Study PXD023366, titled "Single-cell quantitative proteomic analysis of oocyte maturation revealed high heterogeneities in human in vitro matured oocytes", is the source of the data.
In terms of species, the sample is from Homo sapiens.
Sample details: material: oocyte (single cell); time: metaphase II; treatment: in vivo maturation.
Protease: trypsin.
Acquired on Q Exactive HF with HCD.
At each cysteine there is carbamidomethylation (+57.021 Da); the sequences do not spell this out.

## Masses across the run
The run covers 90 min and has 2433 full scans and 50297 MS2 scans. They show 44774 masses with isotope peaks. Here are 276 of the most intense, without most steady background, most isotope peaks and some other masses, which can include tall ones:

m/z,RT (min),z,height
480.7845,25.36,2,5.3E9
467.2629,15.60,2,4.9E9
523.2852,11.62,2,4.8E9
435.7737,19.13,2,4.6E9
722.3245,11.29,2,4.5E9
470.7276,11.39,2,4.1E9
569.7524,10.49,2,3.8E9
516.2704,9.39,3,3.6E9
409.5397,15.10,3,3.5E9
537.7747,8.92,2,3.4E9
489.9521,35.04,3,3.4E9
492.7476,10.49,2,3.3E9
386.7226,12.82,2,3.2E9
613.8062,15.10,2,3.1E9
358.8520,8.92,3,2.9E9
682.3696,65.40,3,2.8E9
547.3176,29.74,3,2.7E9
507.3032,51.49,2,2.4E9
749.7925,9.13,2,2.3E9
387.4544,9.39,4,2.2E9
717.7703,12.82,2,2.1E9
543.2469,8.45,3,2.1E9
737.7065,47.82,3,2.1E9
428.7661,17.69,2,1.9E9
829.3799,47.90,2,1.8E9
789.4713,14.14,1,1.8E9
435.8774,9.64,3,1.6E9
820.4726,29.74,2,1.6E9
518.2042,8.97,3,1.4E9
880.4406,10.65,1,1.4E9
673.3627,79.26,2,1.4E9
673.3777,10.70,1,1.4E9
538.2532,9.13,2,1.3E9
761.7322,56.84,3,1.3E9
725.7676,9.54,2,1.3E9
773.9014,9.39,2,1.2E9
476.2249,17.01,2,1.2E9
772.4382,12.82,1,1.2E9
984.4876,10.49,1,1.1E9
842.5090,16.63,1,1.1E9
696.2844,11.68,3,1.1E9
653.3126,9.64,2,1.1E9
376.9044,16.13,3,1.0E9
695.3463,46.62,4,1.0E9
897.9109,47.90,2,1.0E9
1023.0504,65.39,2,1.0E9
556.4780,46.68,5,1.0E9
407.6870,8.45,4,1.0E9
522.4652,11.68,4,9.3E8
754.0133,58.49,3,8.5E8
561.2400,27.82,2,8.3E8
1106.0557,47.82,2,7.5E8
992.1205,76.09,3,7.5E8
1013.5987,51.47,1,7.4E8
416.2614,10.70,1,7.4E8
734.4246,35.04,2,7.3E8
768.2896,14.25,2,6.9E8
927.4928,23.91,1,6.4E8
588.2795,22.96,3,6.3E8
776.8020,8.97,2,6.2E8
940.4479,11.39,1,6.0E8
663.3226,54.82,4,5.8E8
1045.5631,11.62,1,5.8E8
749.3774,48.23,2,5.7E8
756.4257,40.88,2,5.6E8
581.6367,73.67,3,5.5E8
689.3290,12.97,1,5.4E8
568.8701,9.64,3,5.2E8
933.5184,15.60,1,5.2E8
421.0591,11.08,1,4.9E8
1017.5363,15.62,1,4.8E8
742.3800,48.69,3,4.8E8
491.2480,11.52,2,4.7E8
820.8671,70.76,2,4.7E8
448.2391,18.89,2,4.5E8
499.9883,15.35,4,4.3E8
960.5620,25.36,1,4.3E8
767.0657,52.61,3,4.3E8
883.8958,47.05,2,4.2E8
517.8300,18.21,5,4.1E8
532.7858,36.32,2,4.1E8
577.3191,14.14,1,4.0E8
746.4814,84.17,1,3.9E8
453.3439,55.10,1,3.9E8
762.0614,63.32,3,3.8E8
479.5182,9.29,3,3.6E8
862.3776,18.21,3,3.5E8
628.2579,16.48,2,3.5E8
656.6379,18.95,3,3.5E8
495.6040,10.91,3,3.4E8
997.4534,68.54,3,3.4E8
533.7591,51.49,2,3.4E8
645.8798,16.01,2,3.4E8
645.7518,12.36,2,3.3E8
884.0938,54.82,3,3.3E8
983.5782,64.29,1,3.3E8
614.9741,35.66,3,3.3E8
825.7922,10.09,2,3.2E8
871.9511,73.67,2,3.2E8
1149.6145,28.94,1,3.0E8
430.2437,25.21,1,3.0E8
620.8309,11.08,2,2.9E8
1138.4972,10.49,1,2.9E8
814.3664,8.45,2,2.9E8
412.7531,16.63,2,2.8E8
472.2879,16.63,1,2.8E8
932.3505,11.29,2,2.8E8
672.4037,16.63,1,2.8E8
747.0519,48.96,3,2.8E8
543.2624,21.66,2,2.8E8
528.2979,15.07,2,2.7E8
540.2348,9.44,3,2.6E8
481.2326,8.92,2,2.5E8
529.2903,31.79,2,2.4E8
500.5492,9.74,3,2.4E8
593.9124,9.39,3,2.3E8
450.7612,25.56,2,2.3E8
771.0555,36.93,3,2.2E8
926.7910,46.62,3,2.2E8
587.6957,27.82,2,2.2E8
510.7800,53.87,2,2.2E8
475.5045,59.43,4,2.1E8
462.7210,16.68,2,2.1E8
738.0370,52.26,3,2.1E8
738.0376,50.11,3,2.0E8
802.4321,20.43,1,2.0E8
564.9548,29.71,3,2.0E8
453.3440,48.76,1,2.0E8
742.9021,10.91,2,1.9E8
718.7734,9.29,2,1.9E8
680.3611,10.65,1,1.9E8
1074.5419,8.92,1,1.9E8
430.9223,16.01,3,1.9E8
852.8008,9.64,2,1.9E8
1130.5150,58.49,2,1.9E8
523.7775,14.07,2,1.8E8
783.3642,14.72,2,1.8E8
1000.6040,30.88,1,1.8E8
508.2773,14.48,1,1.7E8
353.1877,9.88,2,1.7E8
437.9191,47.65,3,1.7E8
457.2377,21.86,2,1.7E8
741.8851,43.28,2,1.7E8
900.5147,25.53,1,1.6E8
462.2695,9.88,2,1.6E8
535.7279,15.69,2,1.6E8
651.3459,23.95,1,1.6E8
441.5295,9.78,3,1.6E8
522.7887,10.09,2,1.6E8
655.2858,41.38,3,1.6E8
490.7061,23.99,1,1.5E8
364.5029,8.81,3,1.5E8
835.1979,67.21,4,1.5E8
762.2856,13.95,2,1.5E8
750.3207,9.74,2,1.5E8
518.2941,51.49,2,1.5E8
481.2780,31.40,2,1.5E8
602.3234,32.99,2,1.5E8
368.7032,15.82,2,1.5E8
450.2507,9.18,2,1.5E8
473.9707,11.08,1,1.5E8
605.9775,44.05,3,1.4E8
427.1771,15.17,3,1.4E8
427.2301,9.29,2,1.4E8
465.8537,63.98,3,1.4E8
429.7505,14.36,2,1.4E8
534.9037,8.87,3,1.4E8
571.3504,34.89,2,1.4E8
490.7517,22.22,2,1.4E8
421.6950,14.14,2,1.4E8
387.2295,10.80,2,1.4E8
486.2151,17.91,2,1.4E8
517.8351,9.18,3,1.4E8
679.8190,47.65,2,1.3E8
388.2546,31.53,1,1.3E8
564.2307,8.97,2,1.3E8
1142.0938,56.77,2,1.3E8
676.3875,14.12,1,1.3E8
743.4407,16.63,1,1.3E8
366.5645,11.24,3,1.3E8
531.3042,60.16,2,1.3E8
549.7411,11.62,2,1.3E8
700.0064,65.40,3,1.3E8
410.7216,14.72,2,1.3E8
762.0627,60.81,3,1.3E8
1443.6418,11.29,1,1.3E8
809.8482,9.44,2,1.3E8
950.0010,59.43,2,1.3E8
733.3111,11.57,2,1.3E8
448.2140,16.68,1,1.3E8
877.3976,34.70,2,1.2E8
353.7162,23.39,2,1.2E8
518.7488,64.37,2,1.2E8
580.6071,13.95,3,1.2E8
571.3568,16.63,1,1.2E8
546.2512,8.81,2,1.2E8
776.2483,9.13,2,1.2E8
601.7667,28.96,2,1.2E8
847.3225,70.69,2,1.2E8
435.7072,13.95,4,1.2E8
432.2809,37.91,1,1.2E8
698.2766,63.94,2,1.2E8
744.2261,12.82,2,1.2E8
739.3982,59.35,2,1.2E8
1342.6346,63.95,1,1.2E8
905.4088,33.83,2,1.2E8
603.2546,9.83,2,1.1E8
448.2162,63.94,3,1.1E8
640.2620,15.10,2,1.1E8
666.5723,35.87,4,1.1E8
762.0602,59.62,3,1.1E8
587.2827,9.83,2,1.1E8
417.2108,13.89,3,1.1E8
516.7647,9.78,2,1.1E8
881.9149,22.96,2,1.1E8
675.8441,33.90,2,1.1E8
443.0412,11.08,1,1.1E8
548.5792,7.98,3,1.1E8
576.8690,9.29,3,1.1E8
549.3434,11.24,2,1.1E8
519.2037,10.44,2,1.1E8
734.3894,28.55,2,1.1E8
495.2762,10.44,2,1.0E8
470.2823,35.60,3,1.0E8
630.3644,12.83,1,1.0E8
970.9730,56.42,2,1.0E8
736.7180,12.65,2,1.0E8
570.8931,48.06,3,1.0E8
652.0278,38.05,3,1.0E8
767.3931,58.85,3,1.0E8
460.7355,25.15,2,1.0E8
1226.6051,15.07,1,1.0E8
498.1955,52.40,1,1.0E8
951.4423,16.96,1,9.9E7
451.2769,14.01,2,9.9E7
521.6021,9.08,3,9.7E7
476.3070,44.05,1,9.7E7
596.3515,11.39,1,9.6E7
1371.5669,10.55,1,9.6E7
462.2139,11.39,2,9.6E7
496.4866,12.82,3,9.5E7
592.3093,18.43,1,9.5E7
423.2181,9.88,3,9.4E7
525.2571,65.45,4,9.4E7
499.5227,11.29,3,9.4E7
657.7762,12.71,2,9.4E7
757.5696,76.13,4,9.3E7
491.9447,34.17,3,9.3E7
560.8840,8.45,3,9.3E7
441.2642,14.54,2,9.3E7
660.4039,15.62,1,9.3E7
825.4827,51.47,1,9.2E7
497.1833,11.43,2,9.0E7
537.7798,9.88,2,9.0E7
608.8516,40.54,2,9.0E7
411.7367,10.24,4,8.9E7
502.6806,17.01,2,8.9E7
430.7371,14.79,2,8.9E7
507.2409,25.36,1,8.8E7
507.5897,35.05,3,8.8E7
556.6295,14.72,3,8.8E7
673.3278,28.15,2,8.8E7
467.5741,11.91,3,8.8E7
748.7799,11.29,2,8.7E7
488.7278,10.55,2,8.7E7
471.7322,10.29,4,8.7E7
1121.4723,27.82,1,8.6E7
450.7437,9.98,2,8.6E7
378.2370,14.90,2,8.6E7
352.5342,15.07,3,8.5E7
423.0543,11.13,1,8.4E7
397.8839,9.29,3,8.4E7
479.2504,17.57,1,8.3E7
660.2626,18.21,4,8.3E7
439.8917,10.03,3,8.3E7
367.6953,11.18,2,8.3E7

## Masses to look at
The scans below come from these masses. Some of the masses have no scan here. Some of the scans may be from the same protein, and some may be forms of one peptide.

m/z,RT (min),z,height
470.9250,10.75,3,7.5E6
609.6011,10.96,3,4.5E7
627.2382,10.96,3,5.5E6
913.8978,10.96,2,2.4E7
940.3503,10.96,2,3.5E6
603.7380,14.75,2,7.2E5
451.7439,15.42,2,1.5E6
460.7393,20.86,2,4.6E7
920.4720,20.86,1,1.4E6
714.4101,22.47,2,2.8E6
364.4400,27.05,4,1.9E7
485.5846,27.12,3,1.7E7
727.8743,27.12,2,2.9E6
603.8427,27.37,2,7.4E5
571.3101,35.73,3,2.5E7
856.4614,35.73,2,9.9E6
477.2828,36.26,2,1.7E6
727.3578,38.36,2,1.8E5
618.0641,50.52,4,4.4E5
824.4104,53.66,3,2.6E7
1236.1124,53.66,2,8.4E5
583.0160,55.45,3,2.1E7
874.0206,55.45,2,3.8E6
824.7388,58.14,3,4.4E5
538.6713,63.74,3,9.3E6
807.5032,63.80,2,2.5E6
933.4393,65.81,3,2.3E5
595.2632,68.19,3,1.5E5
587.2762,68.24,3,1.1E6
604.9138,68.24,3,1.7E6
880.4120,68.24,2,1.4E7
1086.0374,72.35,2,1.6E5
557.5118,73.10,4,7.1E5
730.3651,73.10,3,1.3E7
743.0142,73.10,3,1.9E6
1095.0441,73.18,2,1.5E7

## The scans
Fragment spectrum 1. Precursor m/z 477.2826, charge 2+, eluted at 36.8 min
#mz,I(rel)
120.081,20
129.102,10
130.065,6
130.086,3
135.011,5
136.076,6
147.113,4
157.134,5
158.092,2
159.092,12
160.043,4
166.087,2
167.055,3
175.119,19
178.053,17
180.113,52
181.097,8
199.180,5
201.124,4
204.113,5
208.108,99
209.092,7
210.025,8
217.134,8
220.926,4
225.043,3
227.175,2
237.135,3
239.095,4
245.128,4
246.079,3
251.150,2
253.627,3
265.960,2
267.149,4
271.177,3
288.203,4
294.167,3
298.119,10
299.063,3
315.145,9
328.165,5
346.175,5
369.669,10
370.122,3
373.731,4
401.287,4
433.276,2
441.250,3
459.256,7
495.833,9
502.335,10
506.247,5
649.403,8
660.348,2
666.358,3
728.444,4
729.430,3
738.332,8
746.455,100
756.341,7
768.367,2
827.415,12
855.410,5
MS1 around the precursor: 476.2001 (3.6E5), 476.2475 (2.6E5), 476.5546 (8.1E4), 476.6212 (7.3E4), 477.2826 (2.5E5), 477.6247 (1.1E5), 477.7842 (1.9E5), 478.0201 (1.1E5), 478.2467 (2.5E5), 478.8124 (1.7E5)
Leading candidate: no reliable match

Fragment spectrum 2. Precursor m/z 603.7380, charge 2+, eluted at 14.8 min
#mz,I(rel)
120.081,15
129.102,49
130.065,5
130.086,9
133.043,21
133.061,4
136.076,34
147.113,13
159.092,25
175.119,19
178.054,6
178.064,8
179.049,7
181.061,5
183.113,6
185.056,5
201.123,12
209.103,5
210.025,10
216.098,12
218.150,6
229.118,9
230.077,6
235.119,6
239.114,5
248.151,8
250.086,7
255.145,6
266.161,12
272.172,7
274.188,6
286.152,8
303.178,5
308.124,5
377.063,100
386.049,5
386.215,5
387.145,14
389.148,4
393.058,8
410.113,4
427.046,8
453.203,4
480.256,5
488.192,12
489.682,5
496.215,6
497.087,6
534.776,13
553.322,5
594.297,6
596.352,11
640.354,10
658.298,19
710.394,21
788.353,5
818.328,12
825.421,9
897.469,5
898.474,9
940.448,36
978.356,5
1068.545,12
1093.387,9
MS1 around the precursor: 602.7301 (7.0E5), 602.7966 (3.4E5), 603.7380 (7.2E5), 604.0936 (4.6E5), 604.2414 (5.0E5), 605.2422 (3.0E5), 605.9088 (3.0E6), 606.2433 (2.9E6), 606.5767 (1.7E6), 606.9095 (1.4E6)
Leading candidate: LDCCGLTHAC
Estimated probability: 99%
Peak labels: {"immonium C(cam)": 133.043, "y1": 179.049, "a2": 201.123, "b2": 229.118, "y2": 250.086, "y3": 387.145, "b3": 389.148, "y4": 488.192, "y8^2+": 489.682, "y6": 658.298, "y7": 818.328, "y8": 978.356, "y9": 1093.387}

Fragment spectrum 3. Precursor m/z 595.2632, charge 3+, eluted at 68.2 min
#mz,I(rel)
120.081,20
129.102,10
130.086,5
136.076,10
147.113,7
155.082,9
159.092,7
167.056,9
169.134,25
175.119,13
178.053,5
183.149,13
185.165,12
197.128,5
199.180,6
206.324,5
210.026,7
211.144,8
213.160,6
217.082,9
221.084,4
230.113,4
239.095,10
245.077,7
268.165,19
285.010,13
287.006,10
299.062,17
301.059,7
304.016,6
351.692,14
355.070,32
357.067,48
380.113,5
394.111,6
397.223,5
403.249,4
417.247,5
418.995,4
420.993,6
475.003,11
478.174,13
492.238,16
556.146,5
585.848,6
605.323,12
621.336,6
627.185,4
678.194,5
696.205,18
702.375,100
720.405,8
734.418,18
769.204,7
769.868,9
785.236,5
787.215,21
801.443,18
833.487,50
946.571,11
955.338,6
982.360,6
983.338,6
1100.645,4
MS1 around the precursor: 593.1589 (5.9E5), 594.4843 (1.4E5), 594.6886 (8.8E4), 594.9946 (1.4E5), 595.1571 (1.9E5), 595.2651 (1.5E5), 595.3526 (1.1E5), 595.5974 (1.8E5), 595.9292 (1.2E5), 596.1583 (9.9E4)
Leading candidate: DESAEACPVVPLWMR, carrying an aluminium ion in place of three protons (+23.958 Da) at an undetermined site
Estimated probability: 90%
Peak labels: {"immonium W": 159.092, "y1": 175.119, "a2": 217.082, "b2": 245.077, "y5^2+": 351.692, "int PLW": 397.223, "y3": 492.238, "b5": 556.146, "y4": 605.323, "b6": 627.185, "y5": 702.375, "b7-18": 769.204, "b7": 787.215, "y6": 801.443, "a9": 955.338, "b9": 983.338}

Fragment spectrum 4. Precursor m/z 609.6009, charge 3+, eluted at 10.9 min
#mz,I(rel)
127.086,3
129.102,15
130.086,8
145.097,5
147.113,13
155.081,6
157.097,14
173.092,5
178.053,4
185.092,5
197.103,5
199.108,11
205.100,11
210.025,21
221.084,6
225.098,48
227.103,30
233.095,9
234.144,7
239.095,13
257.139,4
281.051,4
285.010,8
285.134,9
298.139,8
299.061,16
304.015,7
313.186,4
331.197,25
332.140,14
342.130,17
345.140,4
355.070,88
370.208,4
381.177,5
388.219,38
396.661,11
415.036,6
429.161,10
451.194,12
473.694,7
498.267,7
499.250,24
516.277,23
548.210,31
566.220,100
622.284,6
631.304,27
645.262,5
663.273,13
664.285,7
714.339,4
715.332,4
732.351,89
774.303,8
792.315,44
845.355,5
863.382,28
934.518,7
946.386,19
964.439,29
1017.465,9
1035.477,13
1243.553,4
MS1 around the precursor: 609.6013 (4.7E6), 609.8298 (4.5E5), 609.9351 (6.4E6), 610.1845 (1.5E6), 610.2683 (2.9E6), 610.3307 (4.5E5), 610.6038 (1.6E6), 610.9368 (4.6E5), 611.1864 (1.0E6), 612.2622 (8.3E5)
Leading candidate: HSPEDPEATMTDQGPSK
Estimated probability: 99%
Peak labels: {"int GP-28": 127.086, "y1-18": 129.102, "y1-17": 130.086, "int AT-28": 145.097, "y1": 147.113, "int GP": 155.081, "y3-18^2+": 157.097, "int AT": 173.092, "int SP": 185.092, "a2": 197.103, "int PE-28": 199.108, "int TM-28": 205.100, "b2": 225.098, "int PE": 227.103, "int TM": 233.095, "y2": 234.144, "int PEA": 298.139, "y3-18": 313.186, "y3": 331.197, "b6^2+": 332.140, "int PED": 342.130, "int TDQ": 345.140, "y4-18": 370.208, "y4": 388.219, "b7^2+": 396.661, "int SPED": 429.161, "b4": 451.194, "b9-18^2+": 473.694, "y5-18": 498.267, "y5-17": 499.250, "y5": 516.277, "b5-18": 548.210, "b5": 566.220, "y12-18^2+": 622.284, "y6": 631.304, "b6-18": 645.262, "b6": 663.273, "y7-18": 714.339, "y7": 732.351, "b7-18": 774.303, "b7": 792.315, "b9-18": 946.386, "y9": 964.439, "y10-18": 1017.465, "y10": 1035.477, "y12-18": 1243.553}

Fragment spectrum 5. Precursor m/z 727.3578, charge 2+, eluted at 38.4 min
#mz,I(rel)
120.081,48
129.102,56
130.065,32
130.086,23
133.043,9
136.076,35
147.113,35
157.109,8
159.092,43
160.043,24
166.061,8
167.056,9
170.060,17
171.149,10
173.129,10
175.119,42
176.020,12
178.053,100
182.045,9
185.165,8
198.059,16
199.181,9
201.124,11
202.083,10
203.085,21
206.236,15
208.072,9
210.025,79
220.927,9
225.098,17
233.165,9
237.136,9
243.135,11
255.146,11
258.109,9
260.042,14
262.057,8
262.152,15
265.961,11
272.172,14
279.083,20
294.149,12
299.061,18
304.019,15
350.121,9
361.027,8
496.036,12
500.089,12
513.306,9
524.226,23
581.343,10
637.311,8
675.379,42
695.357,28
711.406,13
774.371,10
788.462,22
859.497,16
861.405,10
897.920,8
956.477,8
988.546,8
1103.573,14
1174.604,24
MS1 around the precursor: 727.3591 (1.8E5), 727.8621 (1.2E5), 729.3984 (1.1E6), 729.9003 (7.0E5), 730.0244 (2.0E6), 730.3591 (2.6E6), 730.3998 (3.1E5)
Leading candidate: (-17.03)-QAGFHIHSLWM(+15.99)K
Estimated probability: 99%
Peak labels: {"immonium F": 120.081, "y1-18": 129.102, "y1-17": 130.086, "y1": 147.113, "immonium W": 159.092, "y2": 294.149, "b5": 524.226, "b6": 637.311, "p-64^2+": 695.357, "b7": 774.371, "b8": 861.405, "b9-18": 956.477}

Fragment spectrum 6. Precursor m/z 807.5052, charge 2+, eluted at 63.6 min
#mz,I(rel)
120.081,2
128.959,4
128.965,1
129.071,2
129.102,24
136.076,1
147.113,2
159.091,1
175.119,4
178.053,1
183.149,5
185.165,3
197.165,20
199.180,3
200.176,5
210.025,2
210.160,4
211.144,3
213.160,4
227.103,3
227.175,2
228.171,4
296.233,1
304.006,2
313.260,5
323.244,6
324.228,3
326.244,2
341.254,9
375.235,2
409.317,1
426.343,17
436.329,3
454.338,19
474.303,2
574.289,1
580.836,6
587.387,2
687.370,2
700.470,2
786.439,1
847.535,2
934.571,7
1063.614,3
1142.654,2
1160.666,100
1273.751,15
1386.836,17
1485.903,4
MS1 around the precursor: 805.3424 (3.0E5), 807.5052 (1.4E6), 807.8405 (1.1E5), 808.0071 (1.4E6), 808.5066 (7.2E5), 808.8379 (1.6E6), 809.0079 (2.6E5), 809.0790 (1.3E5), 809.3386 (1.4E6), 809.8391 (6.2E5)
Leading candidate: KVLLPESFLIVTVR
Estimated probability: 99%
Peak labels: {"immonium F": 120.081, "y1": 175.119, "int VL-28": 185.165, "int LL-28": 199.180, "a2": 200.176, "b2-18": 210.160, "b2-17": 211.144, "int VL": 213.160, "int PE": 227.103, "int LL": 227.175, "b2": 228.171, "a3": 313.260, "b3-18": 323.244, "b3-17": 324.228, "int VLL": 326.244, "b3": 341.254, "y3": 375.235, "a4": 426.343, "b4-18": 436.329, "b4": 454.338, "y4": 474.303, "int PESFL": 574.289, "y10^2+": 580.836, "y5": 587.387, "int PESFLI": 687.370, "y6": 700.470, "y7": 847.535, "y8": 934.571, "y9": 1063.614, "y10-18": 1142.654, "y10": 1160.666, "y11": 1273.751, "y12": 1386.836, "y13": 1485.903}

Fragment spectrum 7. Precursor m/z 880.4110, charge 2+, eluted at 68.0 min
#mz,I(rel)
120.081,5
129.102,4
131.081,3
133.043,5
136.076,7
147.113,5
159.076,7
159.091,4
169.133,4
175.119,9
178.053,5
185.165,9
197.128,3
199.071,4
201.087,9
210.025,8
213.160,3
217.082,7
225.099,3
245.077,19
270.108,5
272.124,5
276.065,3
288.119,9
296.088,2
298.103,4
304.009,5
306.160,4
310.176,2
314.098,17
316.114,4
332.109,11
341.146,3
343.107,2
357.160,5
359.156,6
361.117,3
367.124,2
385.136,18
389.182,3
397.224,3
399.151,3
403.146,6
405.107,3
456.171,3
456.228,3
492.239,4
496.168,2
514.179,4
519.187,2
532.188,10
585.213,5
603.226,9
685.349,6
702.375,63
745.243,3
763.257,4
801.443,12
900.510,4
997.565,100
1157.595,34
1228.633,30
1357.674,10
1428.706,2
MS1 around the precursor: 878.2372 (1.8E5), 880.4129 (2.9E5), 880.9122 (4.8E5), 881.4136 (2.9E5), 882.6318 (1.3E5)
Compared with scan 3, this peptide measures about 23.96 Da lighter. Shared peaks include that scan's b2, y1, y3, y5 and y6. Moved by the same mass: that scan's b5 to 532.188, b6 to 603.226, b7 to 763.257.
Leading candidate: DESAEACPVVPLWMR
Estimated probability: 99%
Peak labels: {"int SA-28": 131.081, "immonium C(cam)": 133.043, "int SA": 159.076, "immonium W": 159.091, "int PV-28": 169.133, "y1": 175.119, "int PV": 197.128, "int AE": 201.087, "a2": 217.082, "b2": 245.077, "int ESA-18": 270.108, "int AEA": 272.124, "int ESA": 288.119, "y2": 306.160, "b3-18": 314.098, "b3": 332.109, "int EAC-18": 343.107, "int CPV": 357.160, "int SAEA": 359.156, "int EAC": 361.117, "b4-18": 385.136, "int PLW": 397.224, "b4": 403.146, "int CPVV": 456.228, "y3": 492.239, "b5-18": 514.179, "b5": 532.188, "b6-18": 585.213, "b6": 603.226, "y5-17": 685.349, "y5": 702.375, "b7-18": 745.243, "b7": 763.257, "y6": 801.443, "y7": 900.510, "y8": 997.565, "y9": 1157.595, "y10": 1228.633, "y11": 1357.674, "y12": 1428.706}

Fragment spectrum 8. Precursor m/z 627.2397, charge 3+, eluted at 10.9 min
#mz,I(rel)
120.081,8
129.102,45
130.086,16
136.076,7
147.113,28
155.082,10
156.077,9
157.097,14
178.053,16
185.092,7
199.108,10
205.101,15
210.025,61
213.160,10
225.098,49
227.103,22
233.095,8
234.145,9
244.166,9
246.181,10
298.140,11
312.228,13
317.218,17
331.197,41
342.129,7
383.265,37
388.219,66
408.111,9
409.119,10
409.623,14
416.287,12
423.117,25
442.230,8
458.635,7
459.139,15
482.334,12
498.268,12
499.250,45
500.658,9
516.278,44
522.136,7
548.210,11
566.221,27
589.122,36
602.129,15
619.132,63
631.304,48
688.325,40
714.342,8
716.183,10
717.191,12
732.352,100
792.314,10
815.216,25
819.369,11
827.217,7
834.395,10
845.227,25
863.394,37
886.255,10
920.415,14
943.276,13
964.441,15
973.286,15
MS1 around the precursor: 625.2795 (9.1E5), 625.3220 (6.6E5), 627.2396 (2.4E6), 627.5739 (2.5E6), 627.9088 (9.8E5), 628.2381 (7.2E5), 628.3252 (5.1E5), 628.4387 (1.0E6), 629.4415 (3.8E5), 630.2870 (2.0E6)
Compared with scan 4, the neutral mass is about 52.92 Da heavier. The peaks in common include scan 4's y1, y2, y3, y4, y5, y6, y7 and y9. Moved by the same mass, divided by the ion's charge: scan 4's b5 to 619.132, b6 to 716.183, b7 to 845.227, b7^2+ to 423.117.
Leading candidate: HSPEDPEATMTDQGPSK with an iron(III) ion in place of three protons (+52.911 Da); the site is not settled
Estimated probability: 90%
Peak labels: {"y1-18": 129.102, "y1-17": 130.086, "y1": 147.113, "int GP": 155.082, "y3-18^2+": 157.097, "int SP": 185.092, "int PE-28": 199.108, "int TM-28": 205.101, "b2": 225.098, "int PE": 227.103, "int TM": 233.095, "y2": 234.145, "int PEA": 298.140, "y3": 331.197, "int DPE": 342.129, "y4": 388.219, "b7^2+": 423.117, "b8^2+": 458.635, "y5-18": 498.268, "y5-17": 499.250, "y5": 516.278, "b5": 619.132, "y6": 631.304, "y7-18": 714.342, "b6": 716.183, "y7": 732.352, "b7-18": 827.217, "b7": 845.227, "y8": 863.394, "y9": 964.441}

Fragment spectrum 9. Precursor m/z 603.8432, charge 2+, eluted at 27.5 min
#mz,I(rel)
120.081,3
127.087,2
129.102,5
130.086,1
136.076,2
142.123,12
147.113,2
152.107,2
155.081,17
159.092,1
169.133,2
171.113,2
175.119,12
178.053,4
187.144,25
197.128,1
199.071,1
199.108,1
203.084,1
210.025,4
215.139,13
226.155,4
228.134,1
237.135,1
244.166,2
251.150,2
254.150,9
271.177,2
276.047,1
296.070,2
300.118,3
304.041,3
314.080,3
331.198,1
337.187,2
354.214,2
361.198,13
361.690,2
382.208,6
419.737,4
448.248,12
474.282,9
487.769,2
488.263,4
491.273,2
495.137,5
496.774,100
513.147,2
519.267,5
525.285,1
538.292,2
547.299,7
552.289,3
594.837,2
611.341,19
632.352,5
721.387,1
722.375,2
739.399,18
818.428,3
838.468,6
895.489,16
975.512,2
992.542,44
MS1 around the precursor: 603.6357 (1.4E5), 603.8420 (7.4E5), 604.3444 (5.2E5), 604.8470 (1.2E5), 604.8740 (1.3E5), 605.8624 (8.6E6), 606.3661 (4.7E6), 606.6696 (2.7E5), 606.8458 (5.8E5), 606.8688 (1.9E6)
Leading candidate: ITPGVQHLWR
Estimated probability: 99%
Peak labels: {"int PG-28": 127.087, "int PG": 155.081, "immonium W": 159.092, "int TP-28": 171.113, "y1": 175.119, "a2": 187.144, "b2-18": 197.128, "int TP": 199.108, "b2": 215.139, "int VQ": 228.134, "int HL": 251.150, "int PGV": 254.150, "y2": 361.198, "y5-17^2+": 361.690, "int PGVQ": 382.208, "y6^2+": 419.737, "y7^2+": 448.248, "y3": 474.282, "y8-17^2+": 488.263, "y8^2+": 496.774, "int PGVQH": 519.267, "y9-18^2+": 538.292, "y9^2+": 547.299, "p-18^2+": 594.837, "y4": 611.341, "int PGVQHL": 632.352, "y5-17": 722.375, "y5": 739.399, "y6": 838.468, "y7": 895.489, "y8-17": 975.512, "y8": 992.542}

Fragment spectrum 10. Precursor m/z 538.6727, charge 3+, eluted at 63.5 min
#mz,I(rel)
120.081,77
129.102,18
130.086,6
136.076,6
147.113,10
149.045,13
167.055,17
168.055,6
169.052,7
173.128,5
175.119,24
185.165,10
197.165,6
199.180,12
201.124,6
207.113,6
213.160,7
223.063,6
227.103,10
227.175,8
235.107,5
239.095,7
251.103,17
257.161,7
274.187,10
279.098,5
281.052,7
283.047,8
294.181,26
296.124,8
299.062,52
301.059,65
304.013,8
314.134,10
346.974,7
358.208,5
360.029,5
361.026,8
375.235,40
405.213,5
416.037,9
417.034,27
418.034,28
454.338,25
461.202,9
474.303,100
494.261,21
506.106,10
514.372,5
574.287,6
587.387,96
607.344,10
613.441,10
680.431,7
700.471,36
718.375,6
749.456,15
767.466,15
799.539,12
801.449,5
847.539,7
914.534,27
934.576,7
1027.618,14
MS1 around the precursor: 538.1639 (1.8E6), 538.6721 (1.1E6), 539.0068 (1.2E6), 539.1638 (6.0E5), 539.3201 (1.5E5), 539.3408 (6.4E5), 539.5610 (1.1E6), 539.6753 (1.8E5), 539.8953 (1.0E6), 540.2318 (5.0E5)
The same neutral mass as scan 6, at another charge and at about the same time. The peaks in common include that scan's b4, y1, y3, y4, y5, y6, y7 and y8.
Leading candidate: KVLLPESFLIVTVR
Estimated probability: 99%
Peak labels: {"immonium F": 120.081, "int VT-28": 173.128, "y1": 175.119, "int VL-28": 185.165, "int LL-28": 199.180, "int VT": 201.124, "int SF-28": 207.113, "int VL": 213.160, "int PE": 227.103, "int LL": 227.175, "int SF": 235.107, "y2-17": 257.161, "y2": 274.187, "int PES-18": 296.124, "int PES": 314.134, "y3-17": 358.208, "y3": 375.235, "b4": 454.338, "int PESF": 461.202, "y4": 474.303, "int PESFL": 574.287, "y5": 587.387, "b6": 680.431, "y6": 700.471, "b7-18": 749.456, "b7": 767.466, "y7": 847.539, "b8": 914.534, "y8": 934.576, "b9": 1027.618}

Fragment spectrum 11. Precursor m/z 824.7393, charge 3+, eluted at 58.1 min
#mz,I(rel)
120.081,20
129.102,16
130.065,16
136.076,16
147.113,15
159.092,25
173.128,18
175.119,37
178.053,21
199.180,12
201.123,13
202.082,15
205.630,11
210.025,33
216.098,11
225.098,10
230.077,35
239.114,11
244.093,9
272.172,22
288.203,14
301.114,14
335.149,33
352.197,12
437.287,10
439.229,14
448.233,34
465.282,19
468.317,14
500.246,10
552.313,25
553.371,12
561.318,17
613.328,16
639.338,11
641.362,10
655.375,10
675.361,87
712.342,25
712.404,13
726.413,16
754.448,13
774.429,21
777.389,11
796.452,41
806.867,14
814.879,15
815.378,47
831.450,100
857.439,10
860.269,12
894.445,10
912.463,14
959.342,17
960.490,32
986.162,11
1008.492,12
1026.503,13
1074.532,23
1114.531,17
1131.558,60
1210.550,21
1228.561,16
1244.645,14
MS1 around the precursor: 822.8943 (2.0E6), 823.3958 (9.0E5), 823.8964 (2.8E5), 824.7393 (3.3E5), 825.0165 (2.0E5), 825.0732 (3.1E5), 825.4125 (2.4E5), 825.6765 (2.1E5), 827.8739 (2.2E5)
Leading candidate: SLTHLCLSNN(+0.98)SLGNEGVNLLCR
Estimated probability: 95%
Peak labels: {"a2": 173.128, "y1": 175.119, "b2": 201.123, "int SN": 202.082, "int NE-28": 216.098, "int NN(+0.98)": 230.077, "int TH": 239.114, "int NE": 244.093, "int GNE": 301.114, "y2": 335.149, "int LTH": 352.197, "b4": 439.229, "y3": 448.233, "int LTHL": 465.282, "b5": 552.313, "y4": 561.318, "y5": 675.361, "b6": 712.342, "y6": 774.429, "y15-18^2+": 815.378, "y7": 831.450, "b8-18": 894.445, "b8": 912.463, "y8": 960.490, "b9-18": 1008.492, "b9": 1026.503, "y9": 1074.532, "y10-17": 1114.531, "y10": 1131.558, "b11-18": 1210.550, "b11": 1228.561, "y11": 1244.645}

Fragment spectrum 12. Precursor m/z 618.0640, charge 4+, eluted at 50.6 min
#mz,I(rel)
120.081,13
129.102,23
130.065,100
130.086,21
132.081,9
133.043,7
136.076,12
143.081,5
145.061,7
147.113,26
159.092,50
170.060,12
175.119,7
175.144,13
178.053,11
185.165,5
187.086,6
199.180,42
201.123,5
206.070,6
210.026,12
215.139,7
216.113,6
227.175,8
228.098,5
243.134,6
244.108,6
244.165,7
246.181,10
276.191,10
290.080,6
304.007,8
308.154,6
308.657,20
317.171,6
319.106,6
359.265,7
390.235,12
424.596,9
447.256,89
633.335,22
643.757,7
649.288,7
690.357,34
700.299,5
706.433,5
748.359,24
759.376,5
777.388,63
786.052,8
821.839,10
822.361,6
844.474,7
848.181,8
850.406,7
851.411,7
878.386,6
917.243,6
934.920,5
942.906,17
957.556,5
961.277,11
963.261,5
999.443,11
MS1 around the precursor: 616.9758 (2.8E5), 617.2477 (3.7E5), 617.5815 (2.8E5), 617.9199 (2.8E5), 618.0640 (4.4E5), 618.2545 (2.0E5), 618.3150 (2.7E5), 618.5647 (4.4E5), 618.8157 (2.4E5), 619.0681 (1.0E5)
Leading candidate: LLCEVMREPSCHLQDLELVK
Estimated probability: 90%
Peak labels: {"y1-18": 129.102, "y1-17": 130.086, "immonium C(cam)": 133.043, "y1": 147.113, "a2": 199.180, "b2": 227.175, "y2": 246.181, "y3": 359.265, "y18^3+": 748.359, "y19^3+": 786.052, "y7": 844.474, "b15^2+": 934.920, "y8": 957.556}

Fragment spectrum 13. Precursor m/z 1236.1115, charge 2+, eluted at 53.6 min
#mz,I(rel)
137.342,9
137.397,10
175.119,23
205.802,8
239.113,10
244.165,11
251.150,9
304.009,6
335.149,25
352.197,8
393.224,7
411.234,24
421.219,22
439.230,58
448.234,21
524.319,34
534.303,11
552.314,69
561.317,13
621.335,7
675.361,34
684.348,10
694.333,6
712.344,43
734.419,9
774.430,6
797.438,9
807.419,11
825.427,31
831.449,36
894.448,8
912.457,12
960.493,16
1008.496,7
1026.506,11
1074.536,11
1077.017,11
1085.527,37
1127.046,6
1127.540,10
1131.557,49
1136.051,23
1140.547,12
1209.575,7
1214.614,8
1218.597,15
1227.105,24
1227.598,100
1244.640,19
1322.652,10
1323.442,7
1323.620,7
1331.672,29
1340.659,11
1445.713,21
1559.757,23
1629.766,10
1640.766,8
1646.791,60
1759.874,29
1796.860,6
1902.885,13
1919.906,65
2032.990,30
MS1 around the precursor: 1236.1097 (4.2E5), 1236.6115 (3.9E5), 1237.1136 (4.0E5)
Against scan 11, this peptide measures about 0.99 Da lighter. Recurring here: that scan's y4, y5, y6, y7, y8, y9, y10 and y11.
Leading candidate: SLTHLCLSNNSLGNEGVNLLCR
Estimated probability: 99%
Peak labels: {"y1": 175.119, "int TH": 239.113, "int HL": 251.150, "y2": 335.149, "int LTH": 352.197, "a4": 411.234, "b4-18": 421.219, "b4": 439.230, "y3": 448.234, "a5": 524.319, "b5-18": 534.303, "b5": 552.314, "y4": 561.317, "y5": 675.361, "a6": 684.348, "b6-18": 694.333, "b6": 712.344, "y6": 774.430, "a7": 797.438, "b7-18": 807.419, "b7": 825.427, "y7": 831.449, "b8-18": 894.448, "b8": 912.457, "y8": 960.493, "b9-18": 1008.496, "b9": 1026.506, "y9": 1074.536, "y19-17^2+": 1077.017, "y19^2+": 1085.527, "y20-18^2+": 1127.046, "y20-17^2+": 1127.540, "y10": 1131.557, "y20^2+": 1136.051, "b10": 1140.547, "b11-18": 1209.575, "p-18^2+": 1227.105, "y11": 1244.640, "b12-18": 1322.652, "y12": 1331.672, "b12": 1340.659, "y13": 1445.713, "y14": 1559.757, "y15-17": 1629.766, "b15": 1640.766, "y15": 1646.791, "y16": 1759.874, "b17": 1796.860, "y17-17": 1902.885, "y17": 1919.906, "y18": 2032.990}

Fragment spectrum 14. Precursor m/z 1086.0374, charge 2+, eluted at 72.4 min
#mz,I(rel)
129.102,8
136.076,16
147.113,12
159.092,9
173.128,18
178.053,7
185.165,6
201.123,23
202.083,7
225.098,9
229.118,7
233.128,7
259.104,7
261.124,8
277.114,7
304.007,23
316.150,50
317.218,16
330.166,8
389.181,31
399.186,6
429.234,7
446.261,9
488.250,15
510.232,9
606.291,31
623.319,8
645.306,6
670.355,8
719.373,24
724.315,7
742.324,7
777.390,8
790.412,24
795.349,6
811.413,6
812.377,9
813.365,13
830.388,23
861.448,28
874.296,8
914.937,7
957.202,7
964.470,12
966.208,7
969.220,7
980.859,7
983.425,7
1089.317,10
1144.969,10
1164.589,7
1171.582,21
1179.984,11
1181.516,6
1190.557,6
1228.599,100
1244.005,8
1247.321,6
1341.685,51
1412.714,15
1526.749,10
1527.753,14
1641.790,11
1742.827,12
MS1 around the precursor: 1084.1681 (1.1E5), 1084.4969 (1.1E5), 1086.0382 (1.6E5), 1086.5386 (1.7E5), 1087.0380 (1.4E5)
Leading candidate: SLDLTDNALGD(-18.01)GGVAALCEGLK
Estimated probability: 85%
Other candidates: something unlisted (confidence 15%)
Peak labels: {"y1-18": 129.102, "y1": 147.113, "a2": 173.128, "b2": 201.123, "int LD": 229.118, "b3": 316.150, "y3": 317.218, "int DLT": 330.166, "b4": 429.234, "y4": 446.261, "y5": 606.291, "b6": 645.306, "y6": 719.373, "b7-17": 742.324, "y7": 790.412, "b8-18": 812.377, "b8-17": 813.365, "b8": 830.388, "y8": 861.448, "y12": 1171.582, "y13": 1228.599, "y14": 1341.685, "y15": 1412.714, "y16": 1526.749, "y16 isotope": 1527.753, "y17": 1641.790, "y18": 1742.827}

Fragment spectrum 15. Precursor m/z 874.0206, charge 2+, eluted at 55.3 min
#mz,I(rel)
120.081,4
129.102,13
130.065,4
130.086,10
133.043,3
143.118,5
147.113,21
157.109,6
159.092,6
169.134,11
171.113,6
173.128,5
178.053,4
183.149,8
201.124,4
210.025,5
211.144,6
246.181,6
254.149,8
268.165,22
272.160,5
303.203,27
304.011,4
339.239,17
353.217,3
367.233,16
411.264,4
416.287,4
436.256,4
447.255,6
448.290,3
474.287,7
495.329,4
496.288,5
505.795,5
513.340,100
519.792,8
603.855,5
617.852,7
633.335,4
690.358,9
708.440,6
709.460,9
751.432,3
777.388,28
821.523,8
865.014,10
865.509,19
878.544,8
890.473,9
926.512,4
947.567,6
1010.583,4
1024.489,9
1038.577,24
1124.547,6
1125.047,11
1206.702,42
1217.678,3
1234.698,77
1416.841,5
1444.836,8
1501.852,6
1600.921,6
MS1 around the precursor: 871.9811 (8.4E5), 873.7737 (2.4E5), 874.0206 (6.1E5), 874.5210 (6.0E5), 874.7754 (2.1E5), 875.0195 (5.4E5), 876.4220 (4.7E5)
Leading candidate: RPLEVLLGCPVPLGVK
Estimated probability: 99%
Peak labels: {"y1-18": 129.102, "y1-17": 130.086, "immonium C(cam)": 133.043, "int LG-28": 143.118, "y1": 147.113, "int LG": 171.113, "int PL-28": 183.149, "int PL": 211.144, "y2": 246.181, "int PLG": 268.165, "y3": 303.203, "int VPLG": 367.233, "y4": 416.287, "b4": 496.288, "y5": 513.340, "b9^2+": 519.792, "b11^2+": 617.852, "b6": 708.440, "y7": 709.460, "b14^2+": 751.432, "b7": 821.523, "p-18^2+": 865.014, "p-17^2+": 865.509, "b8": 878.544, "y9": 926.512, "a9": 1010.583, "b9": 1038.577, "a11": 1206.702, "b11-17": 1217.678, "b11": 1234.698, "a13": 1416.841, "b13": 1444.836, "b14": 1501.852, "b15": 1600.921}

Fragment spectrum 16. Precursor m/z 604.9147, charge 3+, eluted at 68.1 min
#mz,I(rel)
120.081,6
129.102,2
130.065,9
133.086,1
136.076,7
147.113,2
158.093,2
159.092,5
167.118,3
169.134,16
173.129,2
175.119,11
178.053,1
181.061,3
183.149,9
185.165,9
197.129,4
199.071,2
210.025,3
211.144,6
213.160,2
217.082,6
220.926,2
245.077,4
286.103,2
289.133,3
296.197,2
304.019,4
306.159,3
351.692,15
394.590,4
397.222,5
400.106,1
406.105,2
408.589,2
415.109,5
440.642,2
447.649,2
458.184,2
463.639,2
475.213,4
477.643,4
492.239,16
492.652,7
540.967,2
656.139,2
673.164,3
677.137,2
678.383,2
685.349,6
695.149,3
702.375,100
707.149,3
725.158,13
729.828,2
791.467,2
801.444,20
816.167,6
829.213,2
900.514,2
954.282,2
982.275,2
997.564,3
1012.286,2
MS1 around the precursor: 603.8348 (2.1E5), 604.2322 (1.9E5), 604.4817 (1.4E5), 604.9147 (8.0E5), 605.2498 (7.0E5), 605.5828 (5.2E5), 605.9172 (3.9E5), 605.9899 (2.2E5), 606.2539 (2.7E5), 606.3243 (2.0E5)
Compared with scan 7, the neutral mass is about 52.91 Da heavier. The peaks in common include that scan's b2, y1, y2, y3, y5, y6, y7 and y8. Shifted by that mass: scan 7's b6 to 656.139, b7 to 816.167.
Leading candidate: DESAEACPVVPLWMR plus an iron(III) ion in place of three protons (+52.911 Da), site not determined
Estimated probability: 90%
Peak labels: {"y1-17": 158.093, "immonium W": 159.092, "int PV-28": 169.134, "y1": 175.119, "int PL-28": 183.149, "int PV": 197.129, "int PL": 211.144, "a2": 217.082, "b2": 245.077, "y2-17": 289.133, "int PVV": 296.197, "y2": 306.159, "y5^2+": 351.692, "int PLW": 397.222, "y3-17": 475.213, "y3": 492.239, "b6": 656.139, "y5-17": 685.349, "y5": 702.375, "y6": 801.444, "b7": 816.167, "y7": 900.514, "y8": 997.564, "b9": 1012.286}

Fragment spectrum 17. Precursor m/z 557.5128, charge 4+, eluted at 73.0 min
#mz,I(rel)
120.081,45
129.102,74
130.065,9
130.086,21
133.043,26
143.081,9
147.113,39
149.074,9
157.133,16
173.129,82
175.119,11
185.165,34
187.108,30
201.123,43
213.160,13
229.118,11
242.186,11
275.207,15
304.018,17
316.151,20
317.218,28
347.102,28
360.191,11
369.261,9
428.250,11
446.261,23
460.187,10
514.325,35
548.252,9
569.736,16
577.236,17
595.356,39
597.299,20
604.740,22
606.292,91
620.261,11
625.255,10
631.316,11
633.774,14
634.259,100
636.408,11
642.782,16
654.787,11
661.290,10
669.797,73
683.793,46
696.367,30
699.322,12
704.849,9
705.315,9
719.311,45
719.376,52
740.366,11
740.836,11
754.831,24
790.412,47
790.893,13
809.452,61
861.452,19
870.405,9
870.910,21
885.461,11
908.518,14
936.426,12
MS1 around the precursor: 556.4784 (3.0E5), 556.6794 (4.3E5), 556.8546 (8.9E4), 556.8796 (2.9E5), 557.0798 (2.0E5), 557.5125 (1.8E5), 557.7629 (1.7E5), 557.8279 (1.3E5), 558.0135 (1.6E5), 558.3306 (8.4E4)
Relative to scan 14, this peptide measures about 55.96 Da heavier. Shared peaks include that scan's b3, y1, y3, y4, y5, y6, y7 and y8.
Leading candidate: SLDLTDNALGDGGVAALCEGLK with a calcium ion in place of two protons (+37.947 Da); the site is not settled
Estimated probability: 90%
Peak labels: {"y1-18": 129.102, "y1-17": 130.086, "immonium C(cam)": 133.043, "y1": 147.113, "a2": 173.129, "b2": 201.123, "y2-18": 242.186, "b3": 316.151, "y3": 317.218, "int CEG": 347.102, "y6^2+": 360.191, "y4-18": 428.250, "y4": 446.261, "int LCEG": 460.187, "y5": 606.292, "y13-18^2+": 633.774, "y13^2+": 642.782, "y14^2+": 699.322, "y6": 719.376, "y7": 790.412, "y8": 861.452}

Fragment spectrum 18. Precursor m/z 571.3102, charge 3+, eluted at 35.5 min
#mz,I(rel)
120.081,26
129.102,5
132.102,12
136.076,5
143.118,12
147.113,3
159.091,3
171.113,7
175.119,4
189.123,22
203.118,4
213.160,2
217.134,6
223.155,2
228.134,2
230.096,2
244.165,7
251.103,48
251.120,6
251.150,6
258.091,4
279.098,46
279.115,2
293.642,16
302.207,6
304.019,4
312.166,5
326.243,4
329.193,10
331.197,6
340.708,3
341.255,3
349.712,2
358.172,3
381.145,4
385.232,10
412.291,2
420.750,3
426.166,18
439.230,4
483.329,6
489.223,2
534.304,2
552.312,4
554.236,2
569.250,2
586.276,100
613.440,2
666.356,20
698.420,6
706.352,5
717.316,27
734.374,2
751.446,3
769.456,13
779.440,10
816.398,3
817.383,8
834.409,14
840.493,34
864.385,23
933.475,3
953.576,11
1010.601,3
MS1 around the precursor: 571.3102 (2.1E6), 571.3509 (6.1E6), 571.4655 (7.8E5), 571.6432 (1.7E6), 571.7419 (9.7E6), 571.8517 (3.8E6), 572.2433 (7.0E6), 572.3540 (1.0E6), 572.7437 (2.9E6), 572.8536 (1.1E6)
Leading candidate: HLTSLNLVQNNFSPK
Estimated probability: 99%
Peak labels: {"immonium F": 120.081, "y1-18": 129.102, "y1": 147.113, "a2": 223.155, "y2": 244.165, "b2": 251.150, "y3": 331.197, "b4": 439.230, "b5-18": 534.304, "b5": 552.312, "b6": 666.356, "y6": 706.352, "a7": 751.446, "b7": 779.440, "y7-18": 816.398, "y7-17": 817.383, "y7": 834.409, "y8": 933.475}
Probable co-eluting peptide: KLVAASQAALGL (2+), giving y1 132.102, y2 189.123, y3 302.207, b3 341.255, b4 412.291, b5 483.329, b7 698.420, b8 769.456, b9 840.493, b10 953.576, b11 1010.601

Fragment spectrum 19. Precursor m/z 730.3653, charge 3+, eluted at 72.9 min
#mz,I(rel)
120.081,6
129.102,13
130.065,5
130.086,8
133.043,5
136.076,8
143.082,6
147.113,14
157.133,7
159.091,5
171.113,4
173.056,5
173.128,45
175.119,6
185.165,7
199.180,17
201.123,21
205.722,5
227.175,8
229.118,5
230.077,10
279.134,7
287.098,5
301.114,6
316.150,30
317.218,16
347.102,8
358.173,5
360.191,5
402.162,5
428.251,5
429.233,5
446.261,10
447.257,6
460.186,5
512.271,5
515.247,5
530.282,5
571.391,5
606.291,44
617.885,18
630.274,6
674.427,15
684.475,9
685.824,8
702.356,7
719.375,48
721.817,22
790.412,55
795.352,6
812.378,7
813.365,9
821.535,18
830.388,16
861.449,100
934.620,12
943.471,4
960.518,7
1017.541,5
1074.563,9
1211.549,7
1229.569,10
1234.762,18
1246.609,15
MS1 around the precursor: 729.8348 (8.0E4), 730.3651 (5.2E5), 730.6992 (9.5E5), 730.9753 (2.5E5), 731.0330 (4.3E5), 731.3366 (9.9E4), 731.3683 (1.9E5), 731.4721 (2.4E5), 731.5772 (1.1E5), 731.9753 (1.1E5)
Compared with scan 14, the neutral mass is about 18.01 Da heavier. Shared peaks include that scan's b8, y1, y3, y4, y5, y6, y7 and y8. Moved by the same mass: that scan's y13 to 1246.609.
Leading candidate: SLDLTDNALGDGGVAALCEGLK
Estimated probability: 99%
Peak labels: {"y1-18": 129.102, "y1-17": 130.086, "immonium C(cam)": 133.043, "int AA": 143.082, "y1": 147.113, "int LG": 171.113, "int GD": 173.056, "a2": 173.128, "b2": 201.123, "int LD": 229.118, "int DN": 230.077, "int GDGG": 287.098, "int DNA": 301.114, "b3": 316.150, "y3": 317.218, "int CEG": 347.102, "y6^2+": 360.191, "int TDNA": 402.162, "y4-18": 428.251, "b4": 429.233, "y4": 446.261, "int LCEG": 460.186, "b5-18": 512.271, "b5": 530.282, "y5": 606.291, "y6": 719.375, "y7": 790.412, "b8-18": 812.378, "b8-17": 813.365, "b8": 830.388, "y8": 861.449, "b9": 943.471, "y9": 960.518, "y10": 1017.541, "y11": 1074.563, "b13-18": 1211.549, "b13": 1229.569, "y13": 1246.609}

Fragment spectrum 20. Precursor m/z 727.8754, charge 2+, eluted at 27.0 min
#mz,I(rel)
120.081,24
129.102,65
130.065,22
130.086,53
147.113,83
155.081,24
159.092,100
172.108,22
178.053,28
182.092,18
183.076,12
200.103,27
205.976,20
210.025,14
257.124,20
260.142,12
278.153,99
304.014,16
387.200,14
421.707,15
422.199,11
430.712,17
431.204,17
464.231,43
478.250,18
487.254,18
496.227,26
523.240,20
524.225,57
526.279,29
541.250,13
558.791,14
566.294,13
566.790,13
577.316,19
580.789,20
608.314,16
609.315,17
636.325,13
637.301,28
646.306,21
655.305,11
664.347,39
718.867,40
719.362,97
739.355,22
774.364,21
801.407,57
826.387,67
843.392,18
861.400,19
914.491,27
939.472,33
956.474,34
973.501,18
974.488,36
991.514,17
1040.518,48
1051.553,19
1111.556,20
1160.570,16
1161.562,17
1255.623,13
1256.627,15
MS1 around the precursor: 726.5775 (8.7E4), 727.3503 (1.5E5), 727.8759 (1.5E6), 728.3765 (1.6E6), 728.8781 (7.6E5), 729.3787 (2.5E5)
Leading candidate: QAGFHIHSLWMK
Estimated probability: 99%
Peak labels: {"immonium F": 120.081, "y1-18": 129.102, "y1-17": 130.086, "y1": 147.113, "immonium W": 159.092, "a2": 172.108, "b2-18": 182.092, "b2-17": 183.076, "b2": 200.103, "b3": 257.124, "y2-18": 260.142, "y2": 278.153, "int SLW": 387.200, "b8-18^2+": 430.712, "b8-17^2+": 431.204, "y3": 464.231, "b9-18^2+": 487.254, "b5-18": 523.240, "b5-17": 524.225, "y8^2+": 526.279, "b5": 541.250, "y4": 577.316, "b10-17^2+": 580.789, "b6-18": 636.325, "b11-17^2+": 646.306, "y5": 664.347, "p-18^2+": 718.867, "p-17^2+": 719.362, "b7-17": 774.364, "y6": 801.407, "b8-17": 861.400, "y7": 914.491, "b9-18": 973.501, "b9-17": 974.488, "b9": 991.514, "y8": 1051.553, "b10-17": 1160.570}
Probable co-eluting peptide: AGAGSATLSMAYAGAR (2+), giving y6 608.314, y7 739.355, y8 826.387, y9 939.472, y10 1040.518, y11 1111.556

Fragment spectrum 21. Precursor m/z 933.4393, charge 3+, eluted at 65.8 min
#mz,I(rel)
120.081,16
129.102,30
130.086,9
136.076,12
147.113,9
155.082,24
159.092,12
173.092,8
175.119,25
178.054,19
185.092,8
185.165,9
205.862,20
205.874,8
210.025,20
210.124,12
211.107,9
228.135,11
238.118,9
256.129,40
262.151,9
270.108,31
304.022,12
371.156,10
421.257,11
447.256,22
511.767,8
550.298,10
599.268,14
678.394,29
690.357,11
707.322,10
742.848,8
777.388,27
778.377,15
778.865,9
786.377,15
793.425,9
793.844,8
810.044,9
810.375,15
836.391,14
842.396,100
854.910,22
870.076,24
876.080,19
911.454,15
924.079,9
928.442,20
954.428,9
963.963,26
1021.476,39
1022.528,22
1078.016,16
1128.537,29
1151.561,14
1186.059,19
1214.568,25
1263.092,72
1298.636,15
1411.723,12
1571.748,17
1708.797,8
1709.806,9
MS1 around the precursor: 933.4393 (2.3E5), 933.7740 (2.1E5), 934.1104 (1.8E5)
Leading candidate: ATTPGDTLDAFHCLFETQDKEFVR
Estimated probability: 99%
Peak labels: {"immonium F": 120.081, "b2-18": 155.082, "b2": 173.092, "y1": 175.119, "b3-18": 256.129, "int PGD": 270.108, "int TPGD": 371.156, "y3": 421.257, "y8^2+": 511.767, "y4": 550.298, "int PGDTLD": 599.268, "y5": 678.394, "y12^2+": 786.377, "y6": 793.425, "y21^3+": 842.396, "y13^2+": 854.910, "y22^3+": 876.080, "y14^2+": 928.442, "y15^2+": 963.963, "y16^2+": 1021.476, "y8": 1022.528, "y17^2+": 1078.016, "y18^2+": 1128.537, "y9": 1151.561, "y19^2+": 1186.059, "y20^2+": 1214.568, "y10": 1298.636, "y11": 1411.723, "y12": 1571.748, "y13": 1708.797, "y13 isotope": 1709.806}

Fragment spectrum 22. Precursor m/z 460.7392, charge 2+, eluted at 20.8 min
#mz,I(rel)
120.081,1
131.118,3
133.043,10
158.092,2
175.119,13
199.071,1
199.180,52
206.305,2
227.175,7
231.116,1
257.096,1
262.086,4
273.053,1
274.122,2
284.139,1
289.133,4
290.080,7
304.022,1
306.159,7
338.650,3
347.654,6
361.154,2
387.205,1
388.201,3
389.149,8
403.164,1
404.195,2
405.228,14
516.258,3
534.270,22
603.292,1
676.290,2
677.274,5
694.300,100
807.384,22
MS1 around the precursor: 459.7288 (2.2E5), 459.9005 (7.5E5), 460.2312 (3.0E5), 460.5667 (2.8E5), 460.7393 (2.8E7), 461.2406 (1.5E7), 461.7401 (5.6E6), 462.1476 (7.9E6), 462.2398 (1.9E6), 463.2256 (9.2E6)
Leading candidate: LLCEVMR
Estimated probability: 99%
Peak labels: {"immonium C(cam)": 133.043, "y1-17": 158.092, "y1": 175.119, "a2": 199.180, "b2": 227.175, "int VM": 231.116, "int CE-28": 262.086, "int LC": 274.122, "y2-17": 289.133, "int CE": 290.080, "y2": 306.159, "y5-18^2+": 338.650, "y5^2+": 347.654, "b3": 387.205, "y3-17": 388.201, "int CEV": 389.149, "int LCE": 403.164, "y6^2+": 404.195, "y3": 405.228, "y4-18": 516.258, "y4": 534.270, "y5-18": 676.290, "y5-17": 677.274, "y5": 694.300, "y6": 807.384}

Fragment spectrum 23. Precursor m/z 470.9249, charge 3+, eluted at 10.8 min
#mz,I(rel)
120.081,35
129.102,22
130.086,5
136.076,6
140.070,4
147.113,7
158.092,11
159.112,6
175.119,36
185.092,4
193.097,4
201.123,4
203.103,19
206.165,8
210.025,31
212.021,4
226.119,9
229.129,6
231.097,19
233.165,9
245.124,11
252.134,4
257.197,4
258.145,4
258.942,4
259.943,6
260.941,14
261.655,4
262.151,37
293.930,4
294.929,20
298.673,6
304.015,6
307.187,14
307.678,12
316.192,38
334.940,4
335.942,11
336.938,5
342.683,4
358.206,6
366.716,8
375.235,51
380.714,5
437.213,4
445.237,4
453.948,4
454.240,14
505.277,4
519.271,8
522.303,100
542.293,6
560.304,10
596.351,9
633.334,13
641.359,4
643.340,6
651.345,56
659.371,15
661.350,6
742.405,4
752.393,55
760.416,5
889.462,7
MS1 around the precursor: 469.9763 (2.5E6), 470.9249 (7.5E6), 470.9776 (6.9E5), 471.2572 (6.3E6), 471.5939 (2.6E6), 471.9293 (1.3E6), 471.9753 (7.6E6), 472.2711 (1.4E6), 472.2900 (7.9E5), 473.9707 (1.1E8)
Leading candidate: KKESSVTEFISR
Estimated probability: 99%
Peak labels: {"immonium F": 120.081, "b2^2+": 129.102, "y1-17": 158.092, "y1": 175.119, "int VT": 201.123, "int TE-28": 203.103, "int TE": 231.097, "y2-17": 245.124, "b2": 257.197, "int KE": 258.145, "y4^2+": 261.655, "y2": 262.151, "y3-17": 358.206, "y3": 375.235, "b7^2+": 380.714, "b8^2+": 445.237, "y4-17": 505.277, "y4": 522.303, "b5-18": 542.293, "b5": 560.304, "y5-18": 633.334, "b6-18": 641.359, "y5": 651.345, "b6": 659.371, "b7-18": 742.405, "y6": 752.393, "b7": 760.416, "b8": 889.462}

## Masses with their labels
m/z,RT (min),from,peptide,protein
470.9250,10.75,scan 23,KKESSVTEFISR,NLRP5
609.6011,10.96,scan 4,HSPEDPEATMTDQGPSK,NLRP5
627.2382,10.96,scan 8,"HSPEDPEATMTDQGPSK plus an iron(III) ion in place of three protons (+52.911 Da), site not determined",NLRP5
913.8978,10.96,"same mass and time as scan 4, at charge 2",HSPEDPEATMTDQGPSK,NLRP5
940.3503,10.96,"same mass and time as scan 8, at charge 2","HSPEDPEATMTDQGPSK, carrying an iron(III) ion in place of three protons (+52.911 Da) at an undetermined site",NLRP5
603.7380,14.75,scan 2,LDCCGLTHAC,NLRP5
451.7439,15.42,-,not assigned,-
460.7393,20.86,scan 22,LLCEVMR,NLRP5
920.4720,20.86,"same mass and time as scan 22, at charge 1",LLCEVMR,NLRP5
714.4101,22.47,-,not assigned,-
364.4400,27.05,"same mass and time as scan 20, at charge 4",QAGFHIHSLWMK,NLRP5
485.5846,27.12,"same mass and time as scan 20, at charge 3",QAGFHIHSLWMK,NLRP5
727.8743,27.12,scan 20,QAGFHIHSLWMK,NLRP5
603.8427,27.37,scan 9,ITPGVQHLWR,NLRP5
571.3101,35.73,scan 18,HLTSLNLVQNNFSPK,NLRP5
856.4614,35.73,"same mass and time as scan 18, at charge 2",HLTSLNLVQNNFSPK,NLRP5
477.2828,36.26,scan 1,not assigned,-
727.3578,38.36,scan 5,(-17.03)-QAGFHIHSLWM(+15.99)K,NLRP5
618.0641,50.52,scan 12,LLCEVMREPSCHLQDLELVK,NLRP5
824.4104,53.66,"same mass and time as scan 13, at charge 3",SLTHLCLSNNSLGNEGVNLLCR,NLRP5
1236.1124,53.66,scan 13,SLTHLCLSNNSLGNEGVNLLCR,NLRP5
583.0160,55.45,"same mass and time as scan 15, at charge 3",RPLEVLLGCPVPLGVK,NLRP5
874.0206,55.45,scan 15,RPLEVLLGCPVPLGVK,NLRP5
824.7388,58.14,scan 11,SLTHLCLSNN(+0.98)SLGNEGVNLLCR,NLRP5
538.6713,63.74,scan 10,KVLLPESFLIVTVR,NLRP5
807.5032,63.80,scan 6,KVLLPESFLIVTVR,NLRP5
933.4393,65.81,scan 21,ATTPGDTLDAFHCLFETQDKEFVR,NLRP5
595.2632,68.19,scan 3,"DESAEACPVVPLWMR plus an aluminium ion in place of three protons (+23.958 Da), site not determined",NLRP5
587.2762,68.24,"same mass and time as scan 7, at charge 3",DESAEACPVVPLWMR,NLRP5
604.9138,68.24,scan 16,DESAEACPVVPLWMR + an iron(III) ion in place of three protons (+52.911 Da) (site open),NLRP5
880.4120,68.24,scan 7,DESAEACPVVPLWMR,NLRP5
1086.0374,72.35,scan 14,SLDLTDNALGD(-18.01)GGVAALCEGLK,NLRP5
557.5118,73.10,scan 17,SLDLTDNALGDGGVAALCEGLK with a calcium ion in place of two protons (+37.947 Da); the site is not settled,NLRP5
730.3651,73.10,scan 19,SLDLTDNALGDGGVAALCEGLK,NLRP5
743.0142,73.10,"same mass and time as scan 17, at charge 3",SLDLTDNALGDGGVAALCEGLK with a calcium ion in place of two protons (+37.947 Da); the site is not settled,NLRP5
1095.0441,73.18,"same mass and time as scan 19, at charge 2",SLDLTDNALGDGGVAALCEGLK,NLRP5

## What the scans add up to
- Scans 2, 3, 4, 5, 6, 7, 8, 9, 10, 11, 12, 13, 14, 15, 16, 17, 18, 19, 20, 21, 22 and 23: 14 peptides of NACHT, LRR and PYD domains-containing protein 5 (NLRP5, P59047). These scans cover residues 149-165, 327-338, 397-410, 623-634, 647-662, 678-701, 747-761, 822-831, 873-882, 952-973, 1027-1046, 1069-1090 and 1123-1137 of its 1200 residues.